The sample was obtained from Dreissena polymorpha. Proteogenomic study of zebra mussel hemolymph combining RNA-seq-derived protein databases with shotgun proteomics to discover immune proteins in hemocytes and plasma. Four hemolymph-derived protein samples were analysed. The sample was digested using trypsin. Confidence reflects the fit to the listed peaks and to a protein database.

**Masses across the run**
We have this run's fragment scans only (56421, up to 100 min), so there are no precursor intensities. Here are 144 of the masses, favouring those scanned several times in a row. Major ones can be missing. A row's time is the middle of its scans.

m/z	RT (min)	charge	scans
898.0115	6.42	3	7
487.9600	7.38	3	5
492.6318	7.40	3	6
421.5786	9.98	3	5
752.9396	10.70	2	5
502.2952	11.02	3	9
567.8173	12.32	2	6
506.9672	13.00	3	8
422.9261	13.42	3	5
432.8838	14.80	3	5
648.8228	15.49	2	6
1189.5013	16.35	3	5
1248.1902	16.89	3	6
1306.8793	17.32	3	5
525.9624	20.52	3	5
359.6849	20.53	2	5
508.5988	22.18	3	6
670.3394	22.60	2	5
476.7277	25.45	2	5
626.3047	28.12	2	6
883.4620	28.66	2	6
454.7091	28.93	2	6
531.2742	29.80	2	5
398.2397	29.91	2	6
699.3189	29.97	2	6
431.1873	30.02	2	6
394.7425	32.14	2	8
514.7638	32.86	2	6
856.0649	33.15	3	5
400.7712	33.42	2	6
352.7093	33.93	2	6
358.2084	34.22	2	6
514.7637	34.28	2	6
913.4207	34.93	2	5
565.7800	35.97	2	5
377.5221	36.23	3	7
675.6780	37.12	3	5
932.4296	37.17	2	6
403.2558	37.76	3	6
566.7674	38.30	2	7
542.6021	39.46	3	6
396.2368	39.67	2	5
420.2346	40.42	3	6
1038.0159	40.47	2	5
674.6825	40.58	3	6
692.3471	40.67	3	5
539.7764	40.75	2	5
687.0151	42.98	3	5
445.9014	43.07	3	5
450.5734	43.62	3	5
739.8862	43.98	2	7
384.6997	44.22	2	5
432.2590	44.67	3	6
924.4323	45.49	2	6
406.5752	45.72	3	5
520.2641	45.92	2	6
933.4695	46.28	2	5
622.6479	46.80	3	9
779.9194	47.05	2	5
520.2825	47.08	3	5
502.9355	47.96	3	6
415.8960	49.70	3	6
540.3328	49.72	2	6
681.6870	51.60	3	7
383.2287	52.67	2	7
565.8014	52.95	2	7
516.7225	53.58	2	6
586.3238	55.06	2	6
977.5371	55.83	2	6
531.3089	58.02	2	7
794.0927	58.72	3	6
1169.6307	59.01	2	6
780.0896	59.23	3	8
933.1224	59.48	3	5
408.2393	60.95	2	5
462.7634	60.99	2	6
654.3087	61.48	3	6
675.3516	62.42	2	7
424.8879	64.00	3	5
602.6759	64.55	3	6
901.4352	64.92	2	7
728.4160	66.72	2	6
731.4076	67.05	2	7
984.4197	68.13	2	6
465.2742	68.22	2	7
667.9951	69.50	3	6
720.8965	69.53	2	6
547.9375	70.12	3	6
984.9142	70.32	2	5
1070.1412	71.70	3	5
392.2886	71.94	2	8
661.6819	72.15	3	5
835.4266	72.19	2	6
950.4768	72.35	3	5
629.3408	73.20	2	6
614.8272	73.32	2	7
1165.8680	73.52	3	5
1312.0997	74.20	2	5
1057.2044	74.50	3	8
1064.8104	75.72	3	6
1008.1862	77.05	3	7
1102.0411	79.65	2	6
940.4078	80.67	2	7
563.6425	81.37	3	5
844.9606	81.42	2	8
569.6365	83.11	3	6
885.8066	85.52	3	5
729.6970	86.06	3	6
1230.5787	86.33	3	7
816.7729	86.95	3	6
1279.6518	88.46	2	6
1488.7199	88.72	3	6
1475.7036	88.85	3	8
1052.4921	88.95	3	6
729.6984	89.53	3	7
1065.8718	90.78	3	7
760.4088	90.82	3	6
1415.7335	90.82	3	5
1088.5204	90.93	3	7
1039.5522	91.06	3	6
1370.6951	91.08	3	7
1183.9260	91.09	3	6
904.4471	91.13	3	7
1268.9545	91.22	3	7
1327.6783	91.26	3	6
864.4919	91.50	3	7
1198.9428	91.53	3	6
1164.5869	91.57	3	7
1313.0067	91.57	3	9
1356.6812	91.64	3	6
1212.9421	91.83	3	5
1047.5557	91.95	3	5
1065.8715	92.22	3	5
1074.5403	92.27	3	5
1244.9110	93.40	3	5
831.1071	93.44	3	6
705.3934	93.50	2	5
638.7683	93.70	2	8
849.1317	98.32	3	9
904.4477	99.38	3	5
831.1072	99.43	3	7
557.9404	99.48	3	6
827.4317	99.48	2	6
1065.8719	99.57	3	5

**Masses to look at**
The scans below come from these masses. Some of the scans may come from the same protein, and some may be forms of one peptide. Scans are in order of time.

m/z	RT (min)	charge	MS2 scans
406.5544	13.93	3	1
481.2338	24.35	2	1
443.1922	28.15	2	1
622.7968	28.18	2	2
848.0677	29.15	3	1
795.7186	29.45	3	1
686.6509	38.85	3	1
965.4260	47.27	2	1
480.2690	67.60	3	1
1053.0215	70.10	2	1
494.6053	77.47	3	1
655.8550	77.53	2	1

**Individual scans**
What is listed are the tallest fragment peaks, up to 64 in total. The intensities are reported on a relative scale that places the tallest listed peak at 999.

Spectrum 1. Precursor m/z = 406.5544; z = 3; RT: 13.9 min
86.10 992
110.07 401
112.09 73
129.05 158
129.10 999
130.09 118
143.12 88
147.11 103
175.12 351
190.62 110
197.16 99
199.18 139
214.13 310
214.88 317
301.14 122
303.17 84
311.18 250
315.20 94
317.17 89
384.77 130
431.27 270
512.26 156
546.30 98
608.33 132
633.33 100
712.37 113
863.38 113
Ranking:
1) KLLDDSDQRK (0.99)
Source protein: SH3 domain-containing protein (DPMN_194384, A0A9D3XYY4)
Fragment matches: {"129.10": "y1-H2O", "86.10": "imm(L/I)", "431.27": "y3", "130.09": "y1-NH3", "863.38": "y7", "147.11": "y1", "633.33": "y5", "546.30": "y4", "317.17": "y5^2", "112.09": "imm(R-NH3)"}

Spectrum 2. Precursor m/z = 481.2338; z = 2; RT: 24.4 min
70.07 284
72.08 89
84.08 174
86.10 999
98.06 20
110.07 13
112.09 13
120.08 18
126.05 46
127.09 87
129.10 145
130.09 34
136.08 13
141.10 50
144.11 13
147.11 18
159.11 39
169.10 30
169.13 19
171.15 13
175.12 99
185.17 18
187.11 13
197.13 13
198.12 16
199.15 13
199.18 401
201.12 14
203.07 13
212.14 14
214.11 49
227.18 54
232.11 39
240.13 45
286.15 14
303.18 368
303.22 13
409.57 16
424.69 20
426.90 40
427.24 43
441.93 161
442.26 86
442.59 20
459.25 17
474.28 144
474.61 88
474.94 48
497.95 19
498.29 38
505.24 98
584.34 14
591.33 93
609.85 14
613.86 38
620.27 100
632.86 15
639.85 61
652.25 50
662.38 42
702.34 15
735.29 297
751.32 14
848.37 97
Ranking:
1) LLDDSDQR (0.99)
Source protein: SH3 domain-containing protein (DPMN_194384, A0A9D3XYY4)
Fragment matches: {"86.10": "imm(L/I)", "199.18": "a2", "303.18": "y2", "735.29": "y6", "620.27": "y5", "175.12": "y1", "505.24": "y4", "848.37": "y7", "227.18": "b2", "424.69": "y7^2", "286.15": "y2-NH3", "203.07": "internal DS", "112.09": "imm(R-NH3)"}

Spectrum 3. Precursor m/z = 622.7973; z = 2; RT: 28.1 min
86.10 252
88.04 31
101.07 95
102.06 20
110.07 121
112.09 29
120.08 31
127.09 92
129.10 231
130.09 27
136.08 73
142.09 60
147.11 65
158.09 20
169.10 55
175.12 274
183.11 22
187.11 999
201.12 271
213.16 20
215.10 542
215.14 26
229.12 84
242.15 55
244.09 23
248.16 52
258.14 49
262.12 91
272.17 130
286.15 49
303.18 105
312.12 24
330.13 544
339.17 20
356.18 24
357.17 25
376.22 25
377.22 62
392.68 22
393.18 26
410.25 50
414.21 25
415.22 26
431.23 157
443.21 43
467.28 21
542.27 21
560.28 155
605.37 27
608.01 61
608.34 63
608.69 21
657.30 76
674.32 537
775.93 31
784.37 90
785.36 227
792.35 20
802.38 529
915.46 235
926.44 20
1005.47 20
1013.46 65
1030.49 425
Ranking:
1) DVDLQNEQQR (0.99)
Source protein: SH3 domain-containing protein (DPMN_194384, A0A9D3XYY4)
Fragment matches: {"187.11": "a2", "330.13": "b3", "215.10": "b2", "674.32": "y5", "802.38": "y6", "1030.49": "y8", "175.12": "y1", "201.12": "internal DL-CO", "86.10": "imm(L/I)", "915.46": "y7", "785.36": "y6-NH3", "431.23": "y3", "560.28": "y4", "303.18": "y2", "101.07": "imm(Q)", "784.37": "y6-H2O", "229.12": "internal DL", "657.30": "y5-NH3", "1013.46": "y8-NH3", "242.15": "internal LQ", "286.15": "y2-NH3", "443.21": "b4", "88.04": "a1", "112.09": "imm(R-NH3)", "393.18": "y6-NH3^2", "415.22": "a4", "357.17": "internal DLQ", "414.21": "y3-NH3", "312.12": "b3-H2O", "244.09": "internal NE", "392.68": "y6-H2O^2", "542.27": "y4-H2O", "158.09": "y1-NH3", "102.06": "imm(E)"}

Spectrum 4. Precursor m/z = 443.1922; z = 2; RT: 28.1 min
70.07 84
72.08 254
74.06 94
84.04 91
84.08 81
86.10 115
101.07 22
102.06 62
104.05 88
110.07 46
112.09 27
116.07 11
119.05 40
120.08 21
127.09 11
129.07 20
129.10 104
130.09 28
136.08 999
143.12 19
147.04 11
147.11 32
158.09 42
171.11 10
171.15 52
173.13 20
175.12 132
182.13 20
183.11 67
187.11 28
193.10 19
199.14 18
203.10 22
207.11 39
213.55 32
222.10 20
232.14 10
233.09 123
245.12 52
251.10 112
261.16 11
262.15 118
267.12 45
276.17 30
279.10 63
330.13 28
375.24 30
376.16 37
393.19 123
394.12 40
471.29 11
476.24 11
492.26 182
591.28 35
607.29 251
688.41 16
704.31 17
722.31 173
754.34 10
Ranking:
1) YDDVMSR (0.99)
Source protein: SH3 domain-containing protein (DPMN_194384, A0A9D3XYY4)
Fragment matches: {"136.08": "imm(Y)", "72.08": "imm(V)", "607.29": "y5", "492.26": "y4", "722.31": "y6", "175.12": "y1", "393.19": "y3", "262.15": "y2", "251.10": "a2", "104.05": "imm(M)", "279.10": "b2", "245.12": "y2-NH3", "158.09": "y1-NH3", "394.12": "b3", "376.16": "y3-NH3", "330.13": "internal DDV", "112.09": "imm(R-NH3)", "704.31": "y6-H2O"}

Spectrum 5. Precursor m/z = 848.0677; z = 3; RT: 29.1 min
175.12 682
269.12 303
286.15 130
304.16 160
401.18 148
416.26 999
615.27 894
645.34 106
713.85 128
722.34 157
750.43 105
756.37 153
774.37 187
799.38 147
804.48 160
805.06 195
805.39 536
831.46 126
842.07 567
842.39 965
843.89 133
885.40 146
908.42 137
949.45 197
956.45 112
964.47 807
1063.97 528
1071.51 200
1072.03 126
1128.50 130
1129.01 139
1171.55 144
Ranking:
1) ERDVDLQNEQQRQEENDQLR (0.99)
Source protein: SH3 domain-containing protein (DPMN_194384, A0A9D3XYY4)
Fragment matches: {"416.26": "y3", "842.39": "parent-NH3^3", "615.27": "b5", "964.47": "y15^2", "175.12": "y1", "842.07": "parent-H2O^3", "1063.97": "b17^2", "269.12": "b2-NH3", "1071.51": "y17^2", "949.45": "b15^2", "774.37": "y6", "722.34": "y11^2", "756.37": "b12^2", "401.18": "b3", "885.40": "y7-H2O", "1129.01": "y18^2", "843.89": "y13^2", "286.15": "b2", "713.85": "y11-NH3^2", "645.34": "y5"}

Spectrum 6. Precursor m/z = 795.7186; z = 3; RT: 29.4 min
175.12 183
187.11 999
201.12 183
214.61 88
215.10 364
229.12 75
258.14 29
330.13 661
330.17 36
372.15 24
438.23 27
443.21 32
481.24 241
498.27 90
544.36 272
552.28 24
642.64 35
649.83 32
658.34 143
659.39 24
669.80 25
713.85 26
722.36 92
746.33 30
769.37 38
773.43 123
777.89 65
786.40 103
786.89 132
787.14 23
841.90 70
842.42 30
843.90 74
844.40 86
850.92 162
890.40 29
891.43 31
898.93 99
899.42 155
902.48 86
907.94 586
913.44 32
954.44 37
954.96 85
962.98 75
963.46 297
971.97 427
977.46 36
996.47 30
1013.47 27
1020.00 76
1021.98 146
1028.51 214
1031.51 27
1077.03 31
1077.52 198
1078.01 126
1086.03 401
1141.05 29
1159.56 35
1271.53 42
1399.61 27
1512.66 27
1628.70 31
Compared with scan 3, this peptide measures about 1140.55 Da heavier. Recurring here: scan 3's b2, b3 and b4.
Ranking:
1) DVDLQNEQQRQEENDQLRK (0.99)
Source protein: SH3 domain-containing protein (DPMN_194384, A0A9D3XYY4)
Fragment matches: {"187.11": "a2", "330.13": "b3", "907.94": "y14^2", "971.97": "y15^2", "1086.03": "y17^2", "215.10": "b2", "963.46": "y15-NH3^2", "544.36": "y4", "1028.51": "y16^2", "1077.52": "y17-NH3^2", "201.12": "internal DL-CO", "850.92": "y13^2", "899.42": "y14-NH3^2", "658.34": "y10^2", "786.89": "y12^2 M+1", "773.43": "y6", "786.40": "y12^2", "898.93": "y14-H2O^2", "722.36": "y11^2", "902.48": "y7", "1020.00": "y16-NH3^2", "229.12": "internal DL", "962.98": "y15-H2O^2", "841.90": "y13-H2O^2", "777.89": "y12-NH3^2", "1159.56": "y9", "649.83": "y10-NH3^2", "443.21": "b4", "1077.03": "y17-H2O^2", "1031.51": "y8", "713.85": "y11-NH3^2", "659.39": "y5"}

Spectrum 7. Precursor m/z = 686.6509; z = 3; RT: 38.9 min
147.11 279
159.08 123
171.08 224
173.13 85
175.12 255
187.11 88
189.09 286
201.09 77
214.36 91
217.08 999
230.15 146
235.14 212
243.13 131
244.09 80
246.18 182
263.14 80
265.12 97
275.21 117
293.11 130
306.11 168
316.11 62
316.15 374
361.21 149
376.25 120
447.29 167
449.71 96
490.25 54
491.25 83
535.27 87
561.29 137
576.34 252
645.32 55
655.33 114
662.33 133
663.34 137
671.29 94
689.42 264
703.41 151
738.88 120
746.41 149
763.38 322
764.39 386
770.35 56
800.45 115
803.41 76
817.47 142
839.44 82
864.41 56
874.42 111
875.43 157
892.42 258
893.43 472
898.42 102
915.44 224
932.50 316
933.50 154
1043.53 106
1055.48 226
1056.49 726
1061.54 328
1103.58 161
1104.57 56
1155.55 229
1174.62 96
Ranking:
1) SAM(ox)M(ox)EGSGTLEDQLEATKK (0.99)
Source protein: SH3 domain-containing protein (DPMN_194384, A0A9D3XYY4)
Fragment matches: {"1061.54": "y9", "932.50": "y8", "147.11": "y1", "689.42": "y6", "576.34": "y5", "306.11": "b3", "447.29": "y4", "817.47": "y7", "159.08": "b2", "376.25": "y3", "738.88": "y14^2", "275.21": "y2", "800.45": "y7-NH3", "1043.53": "y9-H2O", "1174.62": "y10", "803.41": "y15^2"}
Likely also present: TDVYETTAEDVK, charge 2, m/z 685.82; its peaks: b2 217.08, y2 246.18, b3 316.15, y3 361.21, y4 490.25, y5 561.29, y6 662.33, y7 763.38, y8 892.42, y9 1055.48

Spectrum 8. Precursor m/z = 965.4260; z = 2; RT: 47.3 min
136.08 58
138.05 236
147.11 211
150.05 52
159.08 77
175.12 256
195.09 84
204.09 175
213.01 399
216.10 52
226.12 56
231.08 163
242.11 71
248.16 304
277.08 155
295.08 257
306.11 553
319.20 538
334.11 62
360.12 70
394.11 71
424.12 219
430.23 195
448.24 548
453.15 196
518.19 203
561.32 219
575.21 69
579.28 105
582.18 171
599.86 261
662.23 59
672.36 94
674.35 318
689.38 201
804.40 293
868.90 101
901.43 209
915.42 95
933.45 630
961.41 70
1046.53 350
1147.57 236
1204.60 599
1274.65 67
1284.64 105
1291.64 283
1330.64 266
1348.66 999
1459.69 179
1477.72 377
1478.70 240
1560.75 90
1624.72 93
Compared with scan 7, this peptide measures about 128.09 Da lighter. The peaks in common include that scan's b2, b3 and y1. Moved by the same mass: that scan's y3 to 248.16 (y2 here), y4 to 319.20 (y3 here), y5 to 448.24 (y4 here), y6 to 561.32 (y5 here), y7 to 689.38 (y6 here).
Ranking:
1) SAM(ox)M(ox)EGSGTLEDQLEATK (0.99)
Source protein: SH3 domain-containing protein (DPMN_194384, A0A9D3XYY4)
Fragment matches: {"1348.66": "y13", "933.45": "y8", "1204.60": "y11", "306.11": "b3", "448.24": "y4", "319.20": "y3", "1477.72": "y14", "1046.53": "y9", "248.16": "y2", "804.40": "y7", "1291.64": "y12", "1330.64": "y13-H2O", "295.08": "internal M(ox)M(ox)", "1147.57": "y10", "424.12": "internal M(ox)M(ox)E", "561.32": "y5", "147.11": "y1", "518.19": "b5-CH4SO", "689.38": "y6", "453.15": "b4", "430.23": "y4-H2O", "1459.69": "y14-H2O", "582.18": "b5", "277.08": "internal M(ox)E", "672.36": "y6-NH3", "1624.72": "y15", "159.08": "b2", "242.11": "b3-CH4SO", "575.21": "b6-CH4SO", "334.11": "internal M(ox)EG"}

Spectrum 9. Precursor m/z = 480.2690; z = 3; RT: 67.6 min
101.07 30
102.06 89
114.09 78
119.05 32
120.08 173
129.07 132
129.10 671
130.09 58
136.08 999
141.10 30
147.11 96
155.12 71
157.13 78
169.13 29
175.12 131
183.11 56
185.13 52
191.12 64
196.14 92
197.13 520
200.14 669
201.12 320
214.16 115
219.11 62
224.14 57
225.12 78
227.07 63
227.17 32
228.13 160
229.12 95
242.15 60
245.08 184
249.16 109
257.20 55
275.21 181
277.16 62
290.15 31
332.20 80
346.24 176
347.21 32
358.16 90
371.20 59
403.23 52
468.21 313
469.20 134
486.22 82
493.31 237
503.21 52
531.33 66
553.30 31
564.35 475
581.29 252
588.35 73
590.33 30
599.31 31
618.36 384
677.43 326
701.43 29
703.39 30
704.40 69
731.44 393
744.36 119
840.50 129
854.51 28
Ranking:
1) QIEDLYLAFAKK (0.99)
Source protein: SH3 domain-containing protein (DPMN_194384, A0A9D3XYY4)
Fragment matches: {"136.08": "imm(Y)", "129.10": "y1-H2O", "200.14": "internal AK", "564.35": "y5", "677.43": "y6", "201.12": "internal DL-CO", "468.21": "b4-H2O", "581.29": "b5-H2O", "493.31": "y4", "245.08": "internal ED", "275.21": "y2", "346.24": "y3", "120.08": "imm(F)", "469.20": "b4-NH3", "840.50": "y7", "744.36": "b6-H2O", "214.16": "a2", "249.16": "internal LY-CO", "147.11": "y1", "229.12": "internal DL", "358.16": "internal IED", "102.06": "imm(E)", "486.22": "b4", "332.20": "internal LAF", "157.13": "internal LA-CO", "225.12": "b2-NH3", "191.12": "internal AF-CO", "227.07": "internal ED-H2O", "277.16": "internal LY", "219.11": "internal AF", "242.15": "b2", "130.09": "y1-NH3", "224.14": "b2-H2O", "257.20": "y2-H2O", "403.23": "internal LAFA", "185.13": "internal LA", "347.21": "internal FAK", "599.31": "b5", "290.15": "internal AFA", "590.33": "y10-H2O^2", "101.07": "a1"}

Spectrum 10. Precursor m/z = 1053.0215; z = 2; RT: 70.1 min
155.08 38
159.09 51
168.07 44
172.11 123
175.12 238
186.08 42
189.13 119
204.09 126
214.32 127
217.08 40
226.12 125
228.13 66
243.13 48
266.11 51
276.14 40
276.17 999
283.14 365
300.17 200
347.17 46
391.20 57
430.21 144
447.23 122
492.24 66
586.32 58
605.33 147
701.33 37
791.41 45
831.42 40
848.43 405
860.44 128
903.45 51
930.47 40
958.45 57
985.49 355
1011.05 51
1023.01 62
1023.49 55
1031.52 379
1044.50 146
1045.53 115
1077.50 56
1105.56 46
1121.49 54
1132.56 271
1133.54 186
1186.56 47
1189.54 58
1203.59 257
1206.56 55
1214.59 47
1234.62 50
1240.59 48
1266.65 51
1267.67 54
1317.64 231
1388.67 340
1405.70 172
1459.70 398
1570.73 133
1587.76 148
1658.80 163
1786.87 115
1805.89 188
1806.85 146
Ranking:
1) (carb)-KQFAQAANAFHGWLTDTR (0.65)
2) K(carb)QFAQAANAFHGWLTDTR (0.25)
The peaks do not settle the modification site.
Source protein: SH3 domain-containing protein (DPMN_194384, A0A9D3XYY4)
Fragment matches (top candidate): {"276.17": "y2", "848.43": "y7", "1459.70": "y13", "283.14": "b2-NH3", "985.49": "y8", "1388.67": "y12", "1132.56": "y9", "1203.59": "y10", "175.12": "y1", "1317.64": "y11", "300.17": "b2", "1805.89": "y16", "1658.80": "y15", "1587.76": "y14", "605.33": "y5", "1044.50": "parent-NH3^2", "430.21": "b3-NH3", "1570.73": "y14-NH3", "172.11": "b1", "447.23": "b3", "492.24": "y4", "391.20": "y3", "958.45": "y17-H2O^2", "903.45": "y16^2", "159.09": "imm(W)", "1240.59": "b11-NH3", "1186.56": "y10-NH3", "791.41": "y6", "217.08": "internal TD"}

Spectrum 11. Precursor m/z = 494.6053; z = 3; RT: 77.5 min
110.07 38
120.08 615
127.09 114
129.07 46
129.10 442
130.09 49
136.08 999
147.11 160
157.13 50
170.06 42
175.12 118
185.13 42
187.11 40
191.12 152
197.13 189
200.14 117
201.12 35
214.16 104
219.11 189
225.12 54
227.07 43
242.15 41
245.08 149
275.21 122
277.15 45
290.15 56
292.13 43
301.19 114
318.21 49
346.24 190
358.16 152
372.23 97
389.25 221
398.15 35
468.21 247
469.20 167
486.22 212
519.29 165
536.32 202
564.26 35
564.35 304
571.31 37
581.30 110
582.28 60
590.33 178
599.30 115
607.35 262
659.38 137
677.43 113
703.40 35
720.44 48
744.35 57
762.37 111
Against scan 9, this peptide measures about 43.01 Da heavier. The peaks in common include scan 9's b2, b4, b5 and y1. Moved by the same mass: scan 9's y2 to 318.21, y3 to 389.25, y4 to 536.32, y5 to 607.35, y6 to 720.44.
Ranking:
1) QIEDLYLAFAK(carb)K (0.90)
Source protein: SH3 domain-containing protein (DPMN_194384, A0A9D3XYY4)
Fragment matches: {"136.08": "imm(Y)", "120.08": "imm(F)", "129.10": "y1-H2O", "607.35": "y5", "468.21": "b4-H2O", "389.25": "y3", "486.22": "b4", "536.32": "y4", "219.11": "internal AF", "590.33": "y5-NH3", "469.20": "b4-NH3", "519.29": "y4-NH3", "147.11": "y1", "191.12": "internal AF-CO", "358.16": "internal IED", "245.08": "internal ED", "599.30": "b5", "301.19": "y2-NH3", "762.37": "b6", "581.30": "b5-H2O", "214.16": "a2", "372.23": "y3-NH3", "582.28": "b5-NH3", "744.35": "b6-H2O", "290.15": "internal AFA", "225.12": "b2-NH3", "157.13": "internal LA-CO", "130.09": "y1-NH3", "318.21": "y2", "720.44": "y6", "277.15": "internal LY", "227.07": "internal ED-H2O", "185.13": "internal LA", "242.15": "b2", "571.31": "a5", "703.40": "y6-NH3"}

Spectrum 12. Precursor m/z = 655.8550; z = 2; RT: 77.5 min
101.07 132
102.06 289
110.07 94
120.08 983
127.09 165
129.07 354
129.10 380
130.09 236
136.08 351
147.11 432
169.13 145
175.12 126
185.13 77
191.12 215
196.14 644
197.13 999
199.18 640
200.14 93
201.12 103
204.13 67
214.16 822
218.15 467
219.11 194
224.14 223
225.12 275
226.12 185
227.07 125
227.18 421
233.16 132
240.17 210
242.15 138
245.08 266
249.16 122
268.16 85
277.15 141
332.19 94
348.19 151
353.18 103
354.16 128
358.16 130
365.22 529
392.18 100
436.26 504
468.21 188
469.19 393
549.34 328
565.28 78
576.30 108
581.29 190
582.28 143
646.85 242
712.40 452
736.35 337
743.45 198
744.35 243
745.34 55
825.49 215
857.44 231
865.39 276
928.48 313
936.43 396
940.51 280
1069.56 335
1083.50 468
Compared with scan 9, the neutral mass is about 128.09 Da lighter. Recurring here: scan 9's b2 and y1. Shifted by that mass: that scan's y3 to 218.15 (y2 here), y4 to 365.22 (y3 here), y5 to 436.26 (y4 here), y6 to 549.34 (y5 here), y7 to 712.40 (y6 here).
Ranking:
1) QIEDLYLAFAK (0.99)
Source protein: SH3 domain-containing protein (DPMN_194384, A0A9D3XYY4)
Fragment matches: {"120.08": "imm(F)", "214.16": "a2", "365.22": "y3", "436.26": "y4", "218.15": "y2", "712.40": "y6", "147.11": "y1", "469.19": "b4-NH3", "129.10": "y1-H2O", "136.08": "imm(Y)", "1069.56": "y9", "549.34": "y5", "928.48": "b8-H2O", "102.06": "imm(E)", "940.51": "y8", "225.12": "b2-NH3", "245.08": "internal ED", "646.85": "parent-H2O^2", "130.09": "y1-NH3", "857.44": "b7-H2O", "224.14": "b2-H2O", "191.12": "internal AF-CO", "825.49": "y7", "219.11": "internal AF", "581.29": "b5-H2O", "468.21": "b4-H2O", "348.19": "y3-NH3", "582.28": "b5-NH3", "277.15": "internal LY", "242.15": "b2", "101.07": "a1", "358.16": "internal IED", "354.16": "b3-NH3", "227.07": "internal ED-H2O", "249.16": "internal LY-CO", "353.18": "b3-H2O", "201.12": "y2-NH3", "392.18": "internal DLY", "332.19": "internal LAF", "200.14": "y2-H2O", "185.13": "internal LA", "745.34": "b6-NH3"}

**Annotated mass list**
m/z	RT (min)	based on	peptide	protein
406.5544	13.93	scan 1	KLLDDSDQRK	SH3 domain-containing protein (A0A9D3XYY4)
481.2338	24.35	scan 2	LLDDSDQR	SH3 domain-containing protein (A0A9D3XYY4)
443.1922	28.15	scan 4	YDDVMSR	SH3 domain-containing protein (A0A9D3XYY4)
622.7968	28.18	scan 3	DVDLQNEQQR	SH3 domain-containing protein (A0A9D3XYY4)
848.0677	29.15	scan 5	ERDVDLQNEQQRQEENDQLR	SH3 domain-containing protein (A0A9D3XYY4)
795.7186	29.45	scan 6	DVDLQNEQQRQEENDQLRK	SH3 domain-containing protein (A0A9D3XYY4)
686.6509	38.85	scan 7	SAM(ox)M(ox)EGSGTLEDQLEATKK	SH3 domain-containing protein (A0A9D3XYY4)
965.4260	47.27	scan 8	SAM(ox)M(ox)EGSGTLEDQLEATK	SH3 domain-containing protein (A0A9D3XYY4)
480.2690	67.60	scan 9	QIEDLYLAFAKK	SH3 domain-containing protein (A0A9D3XYY4)
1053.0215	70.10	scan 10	(carb)-KQFAQAANAFHGWLTDTR (site uncertain)	SH3 domain-containing protein (A0A9D3XYY4)
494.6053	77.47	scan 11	QIEDLYLAFAK(carb)K	SH3 domain-containing protein (A0A9D3XYY4)
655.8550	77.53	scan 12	QIEDLYLAFAK	SH3 domain-containing protein (A0A9D3XYY4)

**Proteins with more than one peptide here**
- Scans 1, 2, 3, 4, 5, 6, 7, 8, 9, 10, 11 and 12: 11 peptides of SH3 domain-containing protein (DPMN_194384, A0A9D3XYY4). These scans cover residues 1709-1715, 1718-1727, 1739-1750 and 1839-1895 of its 1925 residues.